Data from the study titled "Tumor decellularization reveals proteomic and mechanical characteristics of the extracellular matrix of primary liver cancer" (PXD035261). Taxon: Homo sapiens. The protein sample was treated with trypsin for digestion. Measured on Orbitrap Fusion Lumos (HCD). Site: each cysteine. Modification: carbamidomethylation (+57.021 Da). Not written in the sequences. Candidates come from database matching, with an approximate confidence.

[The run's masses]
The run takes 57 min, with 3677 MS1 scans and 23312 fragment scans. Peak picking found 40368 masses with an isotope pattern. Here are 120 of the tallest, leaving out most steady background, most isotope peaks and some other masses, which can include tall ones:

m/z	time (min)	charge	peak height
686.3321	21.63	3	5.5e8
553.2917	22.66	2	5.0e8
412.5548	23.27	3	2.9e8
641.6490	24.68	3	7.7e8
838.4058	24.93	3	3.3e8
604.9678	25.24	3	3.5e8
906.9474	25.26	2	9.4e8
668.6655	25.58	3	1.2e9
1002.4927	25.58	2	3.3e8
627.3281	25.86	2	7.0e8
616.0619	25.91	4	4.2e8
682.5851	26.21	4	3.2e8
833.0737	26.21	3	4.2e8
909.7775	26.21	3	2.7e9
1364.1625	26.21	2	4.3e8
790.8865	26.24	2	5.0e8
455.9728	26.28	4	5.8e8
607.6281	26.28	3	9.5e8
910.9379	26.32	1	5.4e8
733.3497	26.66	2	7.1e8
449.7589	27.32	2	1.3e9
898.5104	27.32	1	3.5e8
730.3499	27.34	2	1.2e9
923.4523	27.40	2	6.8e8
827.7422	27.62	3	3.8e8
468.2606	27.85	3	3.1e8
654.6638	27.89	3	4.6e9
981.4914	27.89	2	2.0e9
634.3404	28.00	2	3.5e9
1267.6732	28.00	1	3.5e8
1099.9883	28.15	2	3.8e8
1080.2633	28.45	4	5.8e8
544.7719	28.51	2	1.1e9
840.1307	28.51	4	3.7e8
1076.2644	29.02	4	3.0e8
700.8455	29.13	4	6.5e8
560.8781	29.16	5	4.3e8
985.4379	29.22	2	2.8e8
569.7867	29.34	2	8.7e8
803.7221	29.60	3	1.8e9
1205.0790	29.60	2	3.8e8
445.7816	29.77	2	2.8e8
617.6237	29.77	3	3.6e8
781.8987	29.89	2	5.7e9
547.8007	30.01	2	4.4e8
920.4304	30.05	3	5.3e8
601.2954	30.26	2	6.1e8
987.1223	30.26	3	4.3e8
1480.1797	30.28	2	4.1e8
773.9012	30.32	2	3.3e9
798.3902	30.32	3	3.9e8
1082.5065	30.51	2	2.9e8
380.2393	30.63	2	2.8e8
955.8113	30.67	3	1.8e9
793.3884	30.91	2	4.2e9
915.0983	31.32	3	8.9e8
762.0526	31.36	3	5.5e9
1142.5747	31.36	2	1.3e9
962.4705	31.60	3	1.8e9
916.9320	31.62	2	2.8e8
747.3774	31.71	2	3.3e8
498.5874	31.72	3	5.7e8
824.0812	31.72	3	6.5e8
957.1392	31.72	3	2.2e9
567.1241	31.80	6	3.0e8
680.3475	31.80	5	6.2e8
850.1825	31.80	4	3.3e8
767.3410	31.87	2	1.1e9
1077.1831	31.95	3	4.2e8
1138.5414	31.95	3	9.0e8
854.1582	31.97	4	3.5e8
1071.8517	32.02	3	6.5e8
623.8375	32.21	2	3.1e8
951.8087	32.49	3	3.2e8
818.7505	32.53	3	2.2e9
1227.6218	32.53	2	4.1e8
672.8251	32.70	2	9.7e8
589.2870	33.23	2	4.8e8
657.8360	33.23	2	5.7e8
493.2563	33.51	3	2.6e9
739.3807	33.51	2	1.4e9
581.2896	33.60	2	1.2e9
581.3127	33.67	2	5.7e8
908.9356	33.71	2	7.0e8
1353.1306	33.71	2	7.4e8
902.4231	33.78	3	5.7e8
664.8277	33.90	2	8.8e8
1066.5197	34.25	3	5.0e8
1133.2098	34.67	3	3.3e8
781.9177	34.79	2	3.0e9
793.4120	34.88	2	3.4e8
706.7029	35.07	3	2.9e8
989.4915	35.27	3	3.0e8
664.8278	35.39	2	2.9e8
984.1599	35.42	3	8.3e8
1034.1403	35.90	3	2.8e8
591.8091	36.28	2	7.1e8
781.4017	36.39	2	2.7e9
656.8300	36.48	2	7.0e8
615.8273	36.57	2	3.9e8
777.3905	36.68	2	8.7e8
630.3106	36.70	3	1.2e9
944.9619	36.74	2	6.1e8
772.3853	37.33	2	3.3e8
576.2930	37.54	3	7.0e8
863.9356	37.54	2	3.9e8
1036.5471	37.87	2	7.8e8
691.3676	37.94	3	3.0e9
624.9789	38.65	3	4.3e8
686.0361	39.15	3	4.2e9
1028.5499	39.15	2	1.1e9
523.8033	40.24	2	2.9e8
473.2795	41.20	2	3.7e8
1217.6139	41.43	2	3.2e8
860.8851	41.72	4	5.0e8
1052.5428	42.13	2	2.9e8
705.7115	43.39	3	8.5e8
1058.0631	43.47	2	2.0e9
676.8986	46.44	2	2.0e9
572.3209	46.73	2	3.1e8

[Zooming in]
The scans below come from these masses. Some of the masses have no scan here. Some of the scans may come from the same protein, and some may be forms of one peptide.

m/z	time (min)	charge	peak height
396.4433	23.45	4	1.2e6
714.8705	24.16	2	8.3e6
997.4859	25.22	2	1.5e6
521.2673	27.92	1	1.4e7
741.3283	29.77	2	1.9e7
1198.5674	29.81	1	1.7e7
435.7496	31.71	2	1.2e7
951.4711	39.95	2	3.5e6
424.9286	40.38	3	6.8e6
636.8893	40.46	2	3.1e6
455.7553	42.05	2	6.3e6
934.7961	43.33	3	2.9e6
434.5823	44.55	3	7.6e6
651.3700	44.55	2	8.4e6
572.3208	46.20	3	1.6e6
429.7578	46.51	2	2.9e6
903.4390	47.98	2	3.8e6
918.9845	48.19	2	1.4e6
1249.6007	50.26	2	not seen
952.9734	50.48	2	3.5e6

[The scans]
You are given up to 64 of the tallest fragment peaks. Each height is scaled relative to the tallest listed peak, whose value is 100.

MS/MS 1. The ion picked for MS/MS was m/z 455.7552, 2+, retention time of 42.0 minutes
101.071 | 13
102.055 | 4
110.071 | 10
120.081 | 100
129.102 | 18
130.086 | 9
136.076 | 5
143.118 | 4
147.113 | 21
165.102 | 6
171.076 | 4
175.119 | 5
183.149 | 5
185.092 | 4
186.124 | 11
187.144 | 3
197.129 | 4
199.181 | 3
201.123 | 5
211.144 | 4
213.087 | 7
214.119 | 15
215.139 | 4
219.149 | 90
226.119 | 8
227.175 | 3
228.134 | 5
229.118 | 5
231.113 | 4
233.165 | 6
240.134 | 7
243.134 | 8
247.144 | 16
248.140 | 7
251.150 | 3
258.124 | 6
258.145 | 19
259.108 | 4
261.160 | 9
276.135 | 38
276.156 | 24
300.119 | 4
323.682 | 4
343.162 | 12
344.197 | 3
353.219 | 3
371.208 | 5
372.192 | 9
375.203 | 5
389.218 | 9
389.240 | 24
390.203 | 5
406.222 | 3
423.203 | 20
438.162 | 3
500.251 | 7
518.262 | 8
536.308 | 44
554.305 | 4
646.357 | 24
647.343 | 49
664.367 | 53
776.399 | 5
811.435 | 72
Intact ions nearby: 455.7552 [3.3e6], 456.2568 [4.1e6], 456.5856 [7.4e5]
Marked peaks: [(147.113, "y1"), (276.156, "y2"), (389.240, "y3"), (536.308, "y4"), (664.367, "y5"), (811.435, "y6"), (406.222, "y6^2+"), (247.144, "b2"), (375.203, "b3"), (129.102, "y1-H2O"), (130.086, "y1-NH3"), (258.145, "y2-H2O"), (646.357, "y5-H2O"), (647.343, "y5-NH3"), (323.682, "y5-H2O^2+"), (219.149, "a2"), (215.139, "LE-CO internal"), (233.165, "FL-CO internal"), (243.134, "LE internal"), (248.140, "FQ-CO internal"), (261.160, "FL internal"), (276.135, "FQ internal"), (372.192, "FLE-H2O internal"), (389.218, "QFL internal"), (390.203, "FLE internal"), (423.203, "FQF internal"), (518.262, "QFLE internal"), (101.071, "imm(Q)"), (102.055, "imm(E)"), (120.081, "imm(F)")]
Top hit: VFQFLEK
Posterior probability: 98%

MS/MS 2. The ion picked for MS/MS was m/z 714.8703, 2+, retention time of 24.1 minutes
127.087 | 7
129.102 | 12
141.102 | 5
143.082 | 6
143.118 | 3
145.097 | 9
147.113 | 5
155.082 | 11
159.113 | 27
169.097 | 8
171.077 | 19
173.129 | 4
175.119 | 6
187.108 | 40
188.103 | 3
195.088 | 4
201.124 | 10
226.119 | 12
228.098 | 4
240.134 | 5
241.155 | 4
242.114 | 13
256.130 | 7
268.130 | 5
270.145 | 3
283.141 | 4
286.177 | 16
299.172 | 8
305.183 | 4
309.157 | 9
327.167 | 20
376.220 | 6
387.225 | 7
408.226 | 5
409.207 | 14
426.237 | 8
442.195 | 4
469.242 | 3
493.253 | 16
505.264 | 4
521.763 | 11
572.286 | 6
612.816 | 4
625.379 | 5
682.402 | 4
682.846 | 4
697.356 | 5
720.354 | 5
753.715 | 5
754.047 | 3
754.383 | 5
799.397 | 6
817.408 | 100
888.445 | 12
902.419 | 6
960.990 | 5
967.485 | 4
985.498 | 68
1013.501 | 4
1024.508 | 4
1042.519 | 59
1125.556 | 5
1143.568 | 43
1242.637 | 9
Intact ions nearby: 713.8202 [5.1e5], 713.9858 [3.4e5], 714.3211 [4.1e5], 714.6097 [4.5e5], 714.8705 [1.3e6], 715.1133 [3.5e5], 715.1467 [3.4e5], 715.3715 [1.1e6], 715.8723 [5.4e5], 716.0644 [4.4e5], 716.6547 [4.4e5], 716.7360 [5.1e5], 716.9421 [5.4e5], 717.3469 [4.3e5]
Marked peaks: [(147.113, "y1"), (305.183, "y3"), (376.220, "y4"), (505.264, "y5"), (720.354, "y7"), (817.408, "y8"), (409.207, "y8^2+"), (888.445, "y9"), (985.498, "y10"), (493.253, "y10^2+"), (1042.519, "y11"), (521.763, "y11^2+"), (1143.568, "y12"), (572.286, "y12^2+"), (1242.637, "y13"), (187.108, "b2"), (286.177, "b3"), (387.225, "b4"), (129.102, "y1-H2O"), (799.397, "y8-H2O"), (967.485, "y10-H2O"), (1024.508, "y11-H2O"), (1125.556, "y12-H2O"), (612.816, "y13-H2O^2+"), (169.097, "b2-H2O"), (426.237, "b5-H2O"), (159.113, "a2"), (127.087, "GP-CO internal"), (155.082, "GP internal"), (173.129, "VT-CO internal"), (201.124, "VT internal"), (226.119, "GPA internal"), (256.130, "TGP internal"), (327.167, "TGPA internal"), (442.195, "PSQE internal")]
Top hit: SVVTGPAPSQEAGTK
Posterior probability: 99%

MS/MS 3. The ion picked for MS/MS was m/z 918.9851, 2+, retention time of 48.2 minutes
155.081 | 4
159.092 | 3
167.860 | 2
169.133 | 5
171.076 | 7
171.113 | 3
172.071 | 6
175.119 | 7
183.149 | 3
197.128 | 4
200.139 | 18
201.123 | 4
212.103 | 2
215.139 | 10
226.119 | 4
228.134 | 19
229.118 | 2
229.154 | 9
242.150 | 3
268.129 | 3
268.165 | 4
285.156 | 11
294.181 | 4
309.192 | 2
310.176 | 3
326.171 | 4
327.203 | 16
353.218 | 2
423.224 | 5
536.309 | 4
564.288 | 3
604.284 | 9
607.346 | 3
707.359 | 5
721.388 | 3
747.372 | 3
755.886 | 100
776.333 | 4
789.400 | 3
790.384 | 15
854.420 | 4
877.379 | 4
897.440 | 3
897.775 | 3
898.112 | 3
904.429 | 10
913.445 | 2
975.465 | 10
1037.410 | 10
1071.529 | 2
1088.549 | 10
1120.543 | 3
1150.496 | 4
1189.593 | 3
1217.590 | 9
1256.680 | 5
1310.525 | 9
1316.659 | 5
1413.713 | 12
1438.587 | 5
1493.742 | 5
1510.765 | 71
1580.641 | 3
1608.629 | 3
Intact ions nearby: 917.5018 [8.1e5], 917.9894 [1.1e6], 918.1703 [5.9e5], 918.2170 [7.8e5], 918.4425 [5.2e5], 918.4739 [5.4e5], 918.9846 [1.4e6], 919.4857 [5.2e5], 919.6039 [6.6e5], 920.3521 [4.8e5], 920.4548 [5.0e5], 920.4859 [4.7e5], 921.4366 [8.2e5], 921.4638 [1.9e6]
Marked peaks: [(175.119, "y1"), (564.288, "y4"), (790.384, "y6"), (904.429, "y7"), (975.465, "y8"), (1088.549, "y9"), (1217.590, "y10"), (1316.659, "y11"), (1413.713, "y12"), (707.359, "y12^2+"), (1510.765, "y13"), (755.886, "y13^2+"), (228.134, "b2"), (327.203, "b3"), (1071.529, "y9-NH3"), (1493.742, "y13-NH3"), (747.372, "y13-NH3^2+"), (309.192, "b3-H2O"), (310.176, "b3-NH3"), (200.139, "a2"), (169.133, "VP-CO internal"), (197.128, "VP internal"), (201.123, "VE-CO internal"), (212.103, "NP internal"), (229.118, "VE internal"), (294.181, "VPP internal"), (326.171, "PVE internal"), (423.224, "PPVE internal"), (536.309, "PPVEL internal"), (607.346, "PPVELA internal")]
Top hit: NLVPPVELANPENQFR
Posterior probability: 99%

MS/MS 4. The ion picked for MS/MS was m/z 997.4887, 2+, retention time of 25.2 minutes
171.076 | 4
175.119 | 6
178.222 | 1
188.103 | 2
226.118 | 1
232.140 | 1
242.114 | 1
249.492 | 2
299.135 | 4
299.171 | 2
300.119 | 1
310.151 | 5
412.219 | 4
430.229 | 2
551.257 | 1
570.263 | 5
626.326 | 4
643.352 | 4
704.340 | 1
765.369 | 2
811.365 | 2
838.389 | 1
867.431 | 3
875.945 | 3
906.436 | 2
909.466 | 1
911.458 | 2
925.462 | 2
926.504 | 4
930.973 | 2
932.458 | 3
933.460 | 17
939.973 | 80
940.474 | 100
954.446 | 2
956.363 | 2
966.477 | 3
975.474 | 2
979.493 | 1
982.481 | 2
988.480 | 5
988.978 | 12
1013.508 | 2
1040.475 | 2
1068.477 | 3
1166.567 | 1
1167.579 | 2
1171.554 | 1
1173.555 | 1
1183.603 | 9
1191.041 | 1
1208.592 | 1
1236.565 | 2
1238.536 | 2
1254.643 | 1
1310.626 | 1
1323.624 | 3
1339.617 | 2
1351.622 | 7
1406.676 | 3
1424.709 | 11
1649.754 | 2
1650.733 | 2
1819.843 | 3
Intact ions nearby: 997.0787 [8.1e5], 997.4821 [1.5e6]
Marked peaks: [(175.119, "y1"), (232.140, "y2"), (643.352, "y6"), (926.504, "y9"), (1183.603, "y12"), (1254.643, "y13"), (1424.709, "y15"), (875.945, "y18^2+"), (911.458, "y19^2+"), (939.973, "y20^2+"), (570.263, "b6"), (811.365, "b9"), (1068.477, "b12"), (1238.536, "b14"), (1351.622, "b15"), (1649.754, "b18"), (1819.843, "b20"), (626.326, "y6-NH3"), (704.340, "y15-NH3^2+"), (867.431, "y18-NH3^2+"), (930.973, "y20-H2O^2+"), (1040.475, "a12"), (1323.624, "a15"), (988.480, "p-H2O^2+"), (988.978, "p-NH3^2+"), (171.076, "P[+15.9949]G internal"), (242.114, "GAP[+15.9949] internal"), (299.135, "P[+15.9949]GQ internal"), (299.171, "GQI internal"), (412.219, "LP[+15.9949]GQ internal"), (940.474, "y20^2+ 13C")]
Top hit: DGAP[+15.9949]GRP[+15.9949]GAP[+15.9949]GSP[+15.9949]GLP[+15.9949]GQIGR
Posterior probability: 70%

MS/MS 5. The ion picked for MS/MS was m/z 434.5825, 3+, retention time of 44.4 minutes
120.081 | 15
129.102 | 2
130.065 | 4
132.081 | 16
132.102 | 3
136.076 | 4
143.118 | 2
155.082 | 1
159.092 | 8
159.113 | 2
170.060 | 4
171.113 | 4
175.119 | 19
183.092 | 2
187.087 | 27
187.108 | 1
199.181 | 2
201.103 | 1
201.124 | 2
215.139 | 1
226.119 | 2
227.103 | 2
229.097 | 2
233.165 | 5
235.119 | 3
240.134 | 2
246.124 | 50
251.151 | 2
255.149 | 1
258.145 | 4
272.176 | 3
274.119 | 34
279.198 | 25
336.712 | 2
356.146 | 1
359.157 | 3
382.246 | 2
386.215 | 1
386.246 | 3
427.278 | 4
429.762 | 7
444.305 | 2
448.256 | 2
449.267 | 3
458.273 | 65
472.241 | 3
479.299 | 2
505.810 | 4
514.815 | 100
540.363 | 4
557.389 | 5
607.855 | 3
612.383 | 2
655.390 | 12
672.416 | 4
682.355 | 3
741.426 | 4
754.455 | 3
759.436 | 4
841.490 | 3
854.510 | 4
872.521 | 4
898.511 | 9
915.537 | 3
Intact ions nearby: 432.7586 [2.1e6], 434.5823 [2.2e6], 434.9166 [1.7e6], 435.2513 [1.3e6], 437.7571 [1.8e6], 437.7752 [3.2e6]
Marked peaks: [(175.119, "y1"), (444.305, "y3"), (557.389, "y4"), (279.198, "y4^2+"), (672.416, "y5"), (336.712, "y5^2+"), (386.246, "y6^2+"), (429.762, "y7^2+"), (915.537, "y8"), (458.273, "y8^2+"), (514.815, "y9^2+"), (607.855, "y10^2+"), (274.119, "b2"), (427.278, "y3-NH3"), (540.363, "y4-NH3"), (655.390, "y5-NH3"), (754.455, "y6-NH3"), (841.490, "y7-NH3"), (898.511, "y8-NH3"), (449.267, "y8-H2O^2+"), (505.810, "y9-H2O^2+"), (246.124, "a2"), (143.118, "IG-CO internal"), (159.113, "SV-CO internal"), (171.113, "IG internal"), (187.108, "SV internal"), (240.134, "IGS-H2O internal"), (258.145, "IGS internal"), (359.157, "GSVD internal"), (159.092, "imm(W)")]
Top hit: SWIGSVDILRR
Posterior probability: 99%

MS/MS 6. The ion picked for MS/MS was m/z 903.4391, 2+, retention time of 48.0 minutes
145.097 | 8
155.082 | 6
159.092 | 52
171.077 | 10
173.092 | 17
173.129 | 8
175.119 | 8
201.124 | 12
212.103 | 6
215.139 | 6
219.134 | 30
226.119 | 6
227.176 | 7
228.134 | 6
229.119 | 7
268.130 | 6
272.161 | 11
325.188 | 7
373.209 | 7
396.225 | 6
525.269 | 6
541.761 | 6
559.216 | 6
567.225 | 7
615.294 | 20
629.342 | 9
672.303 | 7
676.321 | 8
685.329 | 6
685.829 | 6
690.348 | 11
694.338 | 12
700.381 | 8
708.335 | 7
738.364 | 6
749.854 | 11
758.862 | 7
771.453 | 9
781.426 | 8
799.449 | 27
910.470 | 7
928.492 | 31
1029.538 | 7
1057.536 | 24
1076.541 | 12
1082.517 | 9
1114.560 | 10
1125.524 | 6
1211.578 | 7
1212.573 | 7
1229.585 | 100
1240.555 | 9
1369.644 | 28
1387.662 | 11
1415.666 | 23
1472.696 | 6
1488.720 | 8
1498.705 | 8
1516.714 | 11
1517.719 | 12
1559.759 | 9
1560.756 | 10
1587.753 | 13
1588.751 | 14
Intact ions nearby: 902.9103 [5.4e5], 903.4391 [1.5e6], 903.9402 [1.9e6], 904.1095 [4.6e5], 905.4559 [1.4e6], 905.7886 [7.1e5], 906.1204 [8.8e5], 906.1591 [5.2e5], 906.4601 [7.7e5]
Marked peaks: [(219.134, "y2"), (629.342, "b5"), (700.381, "b6"), (799.449, "b7"), (928.492, "b8"), (1057.536, "b9"), (1114.560, "b10"), (1229.585, "b11"), (615.294, "b11^2+"), (1415.666, "b12"), (708.335, "b12^2+"), (1516.714, "b13"), (758.862, "b13^2+"), (1587.753, "b14"), (201.124, "y2-H2O"), (272.161, "y3-H2O"), (373.209, "y4-H2O"), (1211.578, "b11-H2O"), (1498.705, "b13-H2O"), (749.854, "b13-H2O^2+"), (771.453, "a7"), (1029.538, "a9"), (1387.662, "a12"), (1488.720, "a13"), (1559.759, "a14"), (145.097, "TA-CO internal"), (155.082, "TA-H2O internal"), (173.092, "TA internal"), (229.119, "VE internal"), (159.092, "imm(W)"), (1212.573, "b11-H2O 13C"), (1517.719, "b13 13C"), (1560.756, "a14 13C"), (1588.751, "b14 13C")]
Top hit: FPLRDAVEEGDWTATV
Posterior probability: 99%

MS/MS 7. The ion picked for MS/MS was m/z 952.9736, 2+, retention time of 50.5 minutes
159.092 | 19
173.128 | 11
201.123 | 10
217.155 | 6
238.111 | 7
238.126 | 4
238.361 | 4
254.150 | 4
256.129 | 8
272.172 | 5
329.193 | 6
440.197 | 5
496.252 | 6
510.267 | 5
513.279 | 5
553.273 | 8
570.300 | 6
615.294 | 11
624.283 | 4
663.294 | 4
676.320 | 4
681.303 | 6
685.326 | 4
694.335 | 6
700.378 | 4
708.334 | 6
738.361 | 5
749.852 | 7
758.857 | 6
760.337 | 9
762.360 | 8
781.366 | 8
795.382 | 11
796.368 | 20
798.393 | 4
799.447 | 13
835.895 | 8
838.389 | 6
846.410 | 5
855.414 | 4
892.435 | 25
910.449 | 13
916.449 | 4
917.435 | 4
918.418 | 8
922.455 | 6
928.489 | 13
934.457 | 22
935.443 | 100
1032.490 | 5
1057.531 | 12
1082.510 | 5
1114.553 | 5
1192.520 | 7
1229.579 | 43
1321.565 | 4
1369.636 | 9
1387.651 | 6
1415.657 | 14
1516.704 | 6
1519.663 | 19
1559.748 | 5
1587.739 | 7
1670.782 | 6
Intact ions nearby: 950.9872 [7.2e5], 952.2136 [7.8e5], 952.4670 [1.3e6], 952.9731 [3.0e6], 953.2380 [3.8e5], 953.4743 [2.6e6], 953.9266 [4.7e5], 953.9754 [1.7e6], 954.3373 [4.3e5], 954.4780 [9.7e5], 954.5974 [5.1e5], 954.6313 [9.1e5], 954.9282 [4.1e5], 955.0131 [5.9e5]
Compared with scan 6, this peptide measures about 99.07 Da heavier. The peaks in common include scan 6's b10, b11, b11^2+, b12, b12^2+, b13, b13^2+ and b14.
Marked peaks: [(217.155, "y2"), (700.378, "b6"), (799.447, "b7"), (928.489, "b8"), (1057.531, "b9"), (1114.553, "b10"), (1229.579, "b11"), (615.294, "b11^2+"), (1415.657, "b12"), (708.334, "b12^2+"), (1516.704, "b13"), (758.857, "b13^2+"), (1587.739, "b14"), (749.852, "b13-H2O^2+"), (1670.782, "b15-H2O"), (835.895, "b15-H2O^2+"), (1559.748, "a14"), (159.092, "imm(W)")]
Top hit: FPLRDAVEEGDWTATVV
Posterior probability: 99%

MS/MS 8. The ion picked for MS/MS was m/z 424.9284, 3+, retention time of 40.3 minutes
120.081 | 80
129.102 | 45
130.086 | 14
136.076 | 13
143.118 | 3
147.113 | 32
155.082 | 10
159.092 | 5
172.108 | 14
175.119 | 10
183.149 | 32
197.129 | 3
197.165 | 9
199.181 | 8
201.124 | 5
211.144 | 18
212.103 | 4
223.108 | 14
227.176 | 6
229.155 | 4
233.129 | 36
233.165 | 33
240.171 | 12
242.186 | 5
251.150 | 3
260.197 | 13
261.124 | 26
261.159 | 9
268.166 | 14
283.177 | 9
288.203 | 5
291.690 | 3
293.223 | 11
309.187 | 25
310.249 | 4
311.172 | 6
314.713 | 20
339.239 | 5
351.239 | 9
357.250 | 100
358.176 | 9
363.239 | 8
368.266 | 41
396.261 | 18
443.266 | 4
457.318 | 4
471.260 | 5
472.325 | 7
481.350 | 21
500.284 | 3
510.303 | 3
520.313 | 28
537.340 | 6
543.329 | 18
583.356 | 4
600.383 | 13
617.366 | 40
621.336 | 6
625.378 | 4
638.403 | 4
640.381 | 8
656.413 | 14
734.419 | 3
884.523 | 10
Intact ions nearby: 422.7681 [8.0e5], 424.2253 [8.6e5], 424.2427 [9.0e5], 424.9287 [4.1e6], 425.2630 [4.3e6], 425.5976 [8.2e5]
Marked peaks: [(147.113, "y1"), (260.197, "y2"), (357.250, "y3"), (520.313, "y4"), (617.366, "y5"), (309.187, "y5^2+"), (884.523, "y8"), (261.159, "b2"), (543.329, "b5"), (656.413, "b6"), (129.102, "y1-H2O"), (130.086, "y1-NH3"), (242.186, "y2-H2O"), (339.239, "y3-H2O"), (638.403, "b6-H2O"), (233.165, "a2"), (155.082, "PG internal"), (183.149, "IP-CO internal"), (211.144, "IP internal"), (233.129, "PY-CO internal"), (261.124, "PY internal"), (268.166, "PGI internal"), (283.177, "KPG internal"), (358.176, "PYP internal"), (396.261, "LKPG internal"), (471.260, "IPYP internal"), (120.081, "imm(F)"), (136.076, "imm(Y)")]
Top hit: FLKPGIPYPIK
Posterior probability: 99%

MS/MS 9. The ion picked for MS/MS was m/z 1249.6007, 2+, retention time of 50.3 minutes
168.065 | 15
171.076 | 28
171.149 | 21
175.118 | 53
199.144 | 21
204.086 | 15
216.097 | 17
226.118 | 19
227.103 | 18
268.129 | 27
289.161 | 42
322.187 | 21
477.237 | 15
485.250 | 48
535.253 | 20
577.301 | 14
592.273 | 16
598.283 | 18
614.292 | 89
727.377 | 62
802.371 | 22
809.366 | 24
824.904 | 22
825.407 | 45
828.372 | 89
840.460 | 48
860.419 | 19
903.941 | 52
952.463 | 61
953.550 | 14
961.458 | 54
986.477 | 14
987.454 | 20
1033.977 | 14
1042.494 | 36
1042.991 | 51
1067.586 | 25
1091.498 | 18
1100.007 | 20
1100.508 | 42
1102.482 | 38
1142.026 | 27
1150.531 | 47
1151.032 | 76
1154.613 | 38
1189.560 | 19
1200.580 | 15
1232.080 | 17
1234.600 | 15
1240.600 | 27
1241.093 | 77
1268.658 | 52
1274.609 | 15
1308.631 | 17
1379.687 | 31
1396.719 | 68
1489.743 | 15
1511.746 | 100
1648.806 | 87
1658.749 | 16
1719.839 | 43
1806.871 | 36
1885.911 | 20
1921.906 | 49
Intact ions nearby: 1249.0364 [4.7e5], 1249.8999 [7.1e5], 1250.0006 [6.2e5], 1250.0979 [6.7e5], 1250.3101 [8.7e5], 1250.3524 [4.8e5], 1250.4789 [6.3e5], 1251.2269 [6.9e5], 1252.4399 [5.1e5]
Marked peaks: [(175.118, "y1"), (322.187, "y2"), (485.250, "y3"), (614.292, "y4"), (727.377, "y5"), (840.460, "y6"), (953.550, "y7"), (1067.586, "y8"), (1154.613, "y9"), (1268.658, "y10"), (1396.719, "y11"), (1511.746, "y12"), (1648.806, "y13"), (824.904, "y13^2+"), (1719.839, "y14"), (860.419, "y14^2+"), (1806.871, "y15"), (903.941, "y15^2+"), (1921.906, "y16"), (961.458, "y16^2+"), (1042.991, "y17^2+"), (1100.007, "y18^2+"), (1150.531, "y19^2+"), (199.144, "b2"), (577.301, "b5"), (987.454, "b9"), (1102.482, "b10"), (1658.749, "b15"), (1379.687, "y11-NH3"), (1033.977, "y17-H2O^2+"), (1091.498, "y18-NH3^2+"), (1142.026, "y19-NH3^2+"), (171.149, "a2"), (1240.600, "p-H2O^2+"), (1241.093, "p-NH3^2+"), (216.097, "TN internal"), (1100.508, "y18^2+ 13C"), (1151.032, "y19^2+ 13C")]
Top hit: VVTNYN[+0.9840]SAHDQNSNLLIEYFR
Posterior probability: 99%

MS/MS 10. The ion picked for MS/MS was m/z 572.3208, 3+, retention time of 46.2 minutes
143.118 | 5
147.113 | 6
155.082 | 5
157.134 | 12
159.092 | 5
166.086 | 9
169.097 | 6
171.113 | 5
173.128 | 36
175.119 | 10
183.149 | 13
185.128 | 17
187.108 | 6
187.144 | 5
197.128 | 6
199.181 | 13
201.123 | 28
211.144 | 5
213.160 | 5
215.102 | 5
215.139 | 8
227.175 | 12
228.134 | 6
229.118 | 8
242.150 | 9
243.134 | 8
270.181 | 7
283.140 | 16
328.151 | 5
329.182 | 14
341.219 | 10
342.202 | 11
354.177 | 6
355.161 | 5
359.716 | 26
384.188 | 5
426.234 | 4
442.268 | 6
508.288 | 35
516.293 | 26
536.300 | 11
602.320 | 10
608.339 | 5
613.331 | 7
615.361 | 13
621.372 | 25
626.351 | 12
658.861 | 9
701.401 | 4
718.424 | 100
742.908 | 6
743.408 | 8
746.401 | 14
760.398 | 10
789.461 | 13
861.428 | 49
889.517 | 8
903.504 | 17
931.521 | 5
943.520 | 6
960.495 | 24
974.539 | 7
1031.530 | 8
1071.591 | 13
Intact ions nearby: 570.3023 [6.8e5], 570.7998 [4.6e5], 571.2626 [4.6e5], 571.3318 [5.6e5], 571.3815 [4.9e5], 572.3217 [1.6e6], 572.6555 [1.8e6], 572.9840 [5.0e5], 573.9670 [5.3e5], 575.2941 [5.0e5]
Marked peaks: [(175.119, "y1"), (508.288, "y4"), (621.372, "y5"), (718.424, "y6"), (359.716, "y6^2+"), (789.461, "y7"), (903.504, "y8"), (974.539, "y9"), (1071.591, "y10"), (536.300, "y10^2+"), (201.123, "b2"), (329.182, "b3"), (442.268, "b4"), (701.401, "y6-NH3"), (626.351, "b6-H2O"), (173.128, "a2"), (143.118, "IG-CO internal"), (169.097, "PA internal"), (171.113, "IG internal"), (183.149, "PI-CO internal"), (187.144, "LT-CO internal"), (197.128, "LT-H2O internal"), (211.144, "PI internal"), (215.139, "LT internal"), (242.150, "LQ internal"), (283.140, "PAN internal"), (354.177, "PANA internal"), (384.188, "TPAN internal")]
Top hit: SLQLTTPANAPIGLYR
Posterior probability: 99%

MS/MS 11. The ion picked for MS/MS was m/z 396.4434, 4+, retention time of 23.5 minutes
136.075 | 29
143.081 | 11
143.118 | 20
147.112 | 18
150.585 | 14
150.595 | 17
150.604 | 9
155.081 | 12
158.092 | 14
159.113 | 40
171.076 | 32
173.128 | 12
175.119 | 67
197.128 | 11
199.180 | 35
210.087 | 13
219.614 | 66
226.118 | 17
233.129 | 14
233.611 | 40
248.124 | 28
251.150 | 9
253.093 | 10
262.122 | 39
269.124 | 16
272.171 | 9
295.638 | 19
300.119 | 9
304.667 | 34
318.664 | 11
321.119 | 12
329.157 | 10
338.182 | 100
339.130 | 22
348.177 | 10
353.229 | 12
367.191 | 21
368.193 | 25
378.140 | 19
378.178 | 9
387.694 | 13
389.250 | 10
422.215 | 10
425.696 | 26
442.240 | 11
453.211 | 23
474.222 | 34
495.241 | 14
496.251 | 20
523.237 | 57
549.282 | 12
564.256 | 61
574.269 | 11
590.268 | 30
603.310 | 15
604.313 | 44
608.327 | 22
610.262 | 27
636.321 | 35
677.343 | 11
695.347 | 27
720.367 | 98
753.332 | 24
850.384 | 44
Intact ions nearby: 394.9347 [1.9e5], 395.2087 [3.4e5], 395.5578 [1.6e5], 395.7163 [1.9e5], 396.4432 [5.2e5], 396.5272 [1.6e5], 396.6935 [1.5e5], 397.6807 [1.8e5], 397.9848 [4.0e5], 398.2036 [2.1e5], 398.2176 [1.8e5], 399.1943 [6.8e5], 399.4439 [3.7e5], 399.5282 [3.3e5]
Marked peaks: [(175.119, "y1"), (338.182, "y2"), (453.211, "y3"), (590.268, "y4"), (295.638, "y4^2+"), (753.332, "y5"), (850.384, "y6"), (425.696, "y6^2+"), (474.222, "y7^2+"), (329.157, "b3"), (233.611, "b4^2+"), (523.237, "b5"), (262.122, "b5^2+"), (636.321, "b6"), (318.664, "b6^2+"), (367.191, "b7^2+"), (158.092, "y1-NH3"), (495.241, "a5"), (608.327, "a6"), (610.262, "PPYHD internal"), (136.075, "imm(Y)")]
Top hit: GRDHGIPPYHDYR
Posterior probability: 99%

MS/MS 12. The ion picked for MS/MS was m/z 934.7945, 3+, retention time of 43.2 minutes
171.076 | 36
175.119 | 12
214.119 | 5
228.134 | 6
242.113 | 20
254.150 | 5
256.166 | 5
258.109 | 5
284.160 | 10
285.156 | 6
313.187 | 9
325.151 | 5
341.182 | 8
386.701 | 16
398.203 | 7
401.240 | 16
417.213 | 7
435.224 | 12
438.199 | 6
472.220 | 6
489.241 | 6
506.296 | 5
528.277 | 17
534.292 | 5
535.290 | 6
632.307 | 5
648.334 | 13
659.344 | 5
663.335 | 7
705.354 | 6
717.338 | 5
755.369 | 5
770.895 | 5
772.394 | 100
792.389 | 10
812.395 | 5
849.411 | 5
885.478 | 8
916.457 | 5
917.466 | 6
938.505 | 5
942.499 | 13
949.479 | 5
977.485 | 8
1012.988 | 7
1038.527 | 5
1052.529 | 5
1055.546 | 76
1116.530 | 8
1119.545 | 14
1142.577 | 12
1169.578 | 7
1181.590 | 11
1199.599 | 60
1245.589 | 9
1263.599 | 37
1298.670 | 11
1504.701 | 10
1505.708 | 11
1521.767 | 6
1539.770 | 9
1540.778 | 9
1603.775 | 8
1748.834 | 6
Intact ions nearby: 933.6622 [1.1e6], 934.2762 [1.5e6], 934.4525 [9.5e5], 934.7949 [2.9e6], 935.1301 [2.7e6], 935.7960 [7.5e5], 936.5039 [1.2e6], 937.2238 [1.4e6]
Marked peaks: [(175.119, "y1"), (489.241, "y4"), (659.344, "y6"), (772.394, "y7"), (386.701, "y7^2+"), (885.478, "y8"), (942.499, "y9"), (1055.546, "y10"), (528.277, "y10^2+"), (1142.577, "y11"), (1199.599, "y12"), (1298.670, "y13"), (1539.770, "y16"), (977.485, "y20^2+"), (258.109, "b3"), (792.389, "b9"), (849.411, "b10"), (1116.530, "b13"), (1263.599, "b14"), (1504.701, "b17"), (1603.775, "b18"), (472.220, "y4-NH3"), (755.369, "y7-NH3"), (1038.527, "y10-NH3"), (1181.590, "y12-H2O"), (705.354, "y15-NH3^2+"), (1521.767, "y16-H2O"), (1245.589, "b14-H2O"), (171.076, "P[+15.9949]G internal"), (228.134, "GAV internal"), (242.113, "P[+15.9949]GA internal"), (284.160, "P[+15.9949]GL internal"), (285.156, "GAVG internal"), (325.151, "GPP[+15.9949]G internal"), (341.182, "P[+15.9949]GAV internal"), (398.203, "P[+15.9949]GAVG internal"), (438.199, "P[+15.9949]GPP[+15.9949]G internal"), (535.290, "PP[+15.9949]GPIG internal"), (1505.708, "b17 13C"), (1540.778, "y16 13C")]
Top hit: GSP[+15.9949]GPP[+15.9949]GPIGPP[+15.9949]GFP[+15.9949]GAVGSP[+15.9949]GLP[+15.9949]GLQGER
Posterior probability: 50%
Lower-ranked matches: GSPGP[+15.9949]P[+15.9949]GPIGPP[+15.9949]GFP[+15.9949]GAVGSP[+15.9949]GLP[+15.9949]GLQGER [5%]; GSPGPP[+15.9949]GP[+15.9949]IGPP[+15.9949]GFP[+15.9949]GAVGSP[+15.9949]GLP[+15.9949]GLQGER [5%]
The fragments leave the site open.

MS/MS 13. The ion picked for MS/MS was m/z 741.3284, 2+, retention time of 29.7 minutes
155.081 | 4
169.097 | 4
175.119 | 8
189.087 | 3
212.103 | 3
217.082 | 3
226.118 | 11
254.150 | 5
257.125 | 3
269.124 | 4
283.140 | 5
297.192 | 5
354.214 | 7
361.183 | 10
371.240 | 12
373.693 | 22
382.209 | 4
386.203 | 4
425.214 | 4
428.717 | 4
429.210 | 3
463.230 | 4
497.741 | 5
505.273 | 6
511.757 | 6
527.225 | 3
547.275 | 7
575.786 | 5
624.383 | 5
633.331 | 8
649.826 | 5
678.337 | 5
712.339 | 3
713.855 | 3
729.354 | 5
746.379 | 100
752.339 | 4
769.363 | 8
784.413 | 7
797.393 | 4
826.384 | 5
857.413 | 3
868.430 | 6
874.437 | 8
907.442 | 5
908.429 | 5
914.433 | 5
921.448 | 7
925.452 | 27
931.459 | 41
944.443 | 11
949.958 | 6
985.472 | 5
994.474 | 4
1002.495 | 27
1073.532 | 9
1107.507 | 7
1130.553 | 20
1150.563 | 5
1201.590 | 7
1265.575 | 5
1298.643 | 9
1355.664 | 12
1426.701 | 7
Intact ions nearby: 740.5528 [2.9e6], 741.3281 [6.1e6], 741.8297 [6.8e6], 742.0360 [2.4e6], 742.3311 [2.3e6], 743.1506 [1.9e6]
Marked peaks: [(175.119, "y1"), (371.240, "y3"), (624.383, "y6"), (784.413, "y7"), (944.443, "y8"), (1107.507, "y9"), (1265.575, "y11"), (217.082, "b2"), (354.214, "y3-NH3"), (189.087, "a2")]
Top hit: SEGTYCCGPVPVR
Posterior probability: 90%

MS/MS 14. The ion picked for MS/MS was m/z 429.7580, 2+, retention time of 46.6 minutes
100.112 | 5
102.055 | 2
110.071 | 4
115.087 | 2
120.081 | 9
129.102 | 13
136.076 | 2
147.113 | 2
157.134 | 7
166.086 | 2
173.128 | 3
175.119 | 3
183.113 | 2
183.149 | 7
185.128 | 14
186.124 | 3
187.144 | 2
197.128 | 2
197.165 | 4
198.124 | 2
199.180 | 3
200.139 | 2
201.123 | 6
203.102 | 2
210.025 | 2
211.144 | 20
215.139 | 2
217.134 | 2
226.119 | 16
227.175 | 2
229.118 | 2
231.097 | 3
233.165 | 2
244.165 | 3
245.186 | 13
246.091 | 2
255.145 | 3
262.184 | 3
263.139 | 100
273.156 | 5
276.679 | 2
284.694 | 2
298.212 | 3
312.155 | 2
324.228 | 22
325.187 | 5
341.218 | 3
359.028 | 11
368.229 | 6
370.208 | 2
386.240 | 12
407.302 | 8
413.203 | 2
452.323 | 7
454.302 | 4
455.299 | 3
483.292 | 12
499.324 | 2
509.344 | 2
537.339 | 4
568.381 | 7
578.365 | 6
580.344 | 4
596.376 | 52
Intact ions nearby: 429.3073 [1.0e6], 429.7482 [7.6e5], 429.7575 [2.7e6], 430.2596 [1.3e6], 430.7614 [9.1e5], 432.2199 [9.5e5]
Marked peaks: [(166.086, "y1"), (263.139, "y2"), (386.240, "y7^2+"), (273.156, "b3"), (370.208, "b4"), (483.292, "b5"), (596.376, "b6"), (255.145, "b3-H2O"), (578.365, "b6-H2O"), (455.299, "a5"), (568.381, "a6"), (183.149, "PL-CO internal"), (186.124, "GK internal"), (199.180, "LL-CO internal"), (211.144, "PL internal"), (227.175, "LL internal"), (324.228, "PLL internal"), (452.323, "KPLL internal"), (120.081, "imm(F)")]
Top hit: SGKPLLPF
Posterior probability: 98%

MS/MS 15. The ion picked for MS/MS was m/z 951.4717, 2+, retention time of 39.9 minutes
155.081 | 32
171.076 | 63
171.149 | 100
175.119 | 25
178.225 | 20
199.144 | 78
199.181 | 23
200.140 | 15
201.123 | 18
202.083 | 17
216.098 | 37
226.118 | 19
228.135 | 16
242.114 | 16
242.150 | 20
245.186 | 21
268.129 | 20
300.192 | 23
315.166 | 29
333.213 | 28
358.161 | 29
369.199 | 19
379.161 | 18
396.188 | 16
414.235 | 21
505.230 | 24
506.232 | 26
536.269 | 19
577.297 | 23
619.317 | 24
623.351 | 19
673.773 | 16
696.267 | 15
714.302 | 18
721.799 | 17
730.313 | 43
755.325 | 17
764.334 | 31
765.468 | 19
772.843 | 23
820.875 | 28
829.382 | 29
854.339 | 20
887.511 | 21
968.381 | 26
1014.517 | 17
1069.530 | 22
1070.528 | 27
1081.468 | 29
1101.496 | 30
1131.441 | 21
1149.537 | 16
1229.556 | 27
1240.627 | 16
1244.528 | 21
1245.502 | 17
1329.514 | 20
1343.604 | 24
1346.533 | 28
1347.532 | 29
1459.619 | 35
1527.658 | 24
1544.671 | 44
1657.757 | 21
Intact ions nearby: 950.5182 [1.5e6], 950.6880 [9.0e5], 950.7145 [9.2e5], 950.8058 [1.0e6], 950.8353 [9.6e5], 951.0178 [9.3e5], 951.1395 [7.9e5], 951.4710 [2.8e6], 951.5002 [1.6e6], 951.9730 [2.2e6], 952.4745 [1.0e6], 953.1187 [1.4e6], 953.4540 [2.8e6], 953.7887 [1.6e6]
Marked peaks: [(245.186, "y2"), (199.144, "b2"), (300.192, "b3"), (414.235, "b4"), (577.297, "b5"), (1101.496, "b10"), (1229.556, "b11"), (1343.604, "b12"), (1544.671, "b14"), (772.843, "b14^2+"), (1657.757, "b15"), (829.382, "b15^2+"), (1527.658, "b14-NH3"), (764.334, "b14-NH3^2+"), (820.875, "b15-NH3^2+"), (171.149, "a2"), (315.166, "VTN internal"), (379.161, "TNY internal")]
Top hit: VVTNYNSAHDQNSNLLI
Posterior probability: 99%

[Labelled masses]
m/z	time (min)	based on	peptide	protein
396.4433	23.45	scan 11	GRDHGIPPYHDYR	PXDN
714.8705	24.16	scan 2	SVVTGPAPSQEAGTK	TGM2
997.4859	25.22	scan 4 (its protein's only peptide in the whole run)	DGAP[+15.9949]GRP[+15.9949]GAP[+15.9949]GSP[+15.9949]GLP[+15.9949]GQIGR (uncertain)	COL16A1, if the peptide is right (rests on one peptide)
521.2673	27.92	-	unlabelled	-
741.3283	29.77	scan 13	SEGTYCCGPVPVR	TGM2
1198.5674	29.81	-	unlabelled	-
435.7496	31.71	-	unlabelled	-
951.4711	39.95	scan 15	VVTNYNSAHDQNSNLLI	TGM2
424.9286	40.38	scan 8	FLKPGIPYPIK	C5
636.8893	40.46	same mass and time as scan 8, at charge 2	FLKPGIPYPIK	C5
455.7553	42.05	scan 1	VFQFLEK	C5 (or a close relative)
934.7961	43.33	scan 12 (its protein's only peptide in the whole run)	GSP[+15.9949]GPP[+15.9949]GPIGPP[+15.9949]GFP[+15.9949]GAVGSP[+15.9949]GLP[+15.9949]GLQGER (uncertain)	COL16A1, if the peptide is right (rests on one peptide)
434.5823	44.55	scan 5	SWIGSVDILRR	TGM2
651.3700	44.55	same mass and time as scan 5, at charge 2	SWIGSVDILRR	TGM2
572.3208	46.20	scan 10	SLQLTTPANAPIGLYR	TGM2
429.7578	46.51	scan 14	SGKPLLPF	PXDN (or a close relative)
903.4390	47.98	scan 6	FPLRDAVEEGDWTATV	TGM2
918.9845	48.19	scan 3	NLVPPVELANPENQFR	GNAS
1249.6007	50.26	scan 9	VVTNYN[+0.9840]SAHDQNSNLLIEYFR	TGM2
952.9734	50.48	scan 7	FPLRDAVEEGDWTATVV	TGM2

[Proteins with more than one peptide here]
- Scans 1 and 8: 2 peptides of Complement C5 (C5, P01031). These scans cover residues 362-372 and 623-629 of its 1676 residues. 1 of the peptides could also come from a close relative.
- Scans 2, 5, 6, 7, 9, 10, 13 and 15: 8 peptides of Protein-glutamine gamma-glutamyltransferase 2 (TGM2, P21980). These scans cover residues 60-74, 77-93, 101-116, 253-263, 297-317 and 365-377 of its 687 residues.
- Scans 11 and 14: 2 peptides of Peroxidasin homolog (PXDN, Q92626). These scans cover residues 944-951 and 1162-1174 of its 1479 residues. 1 of the peptides could also come from a close relative.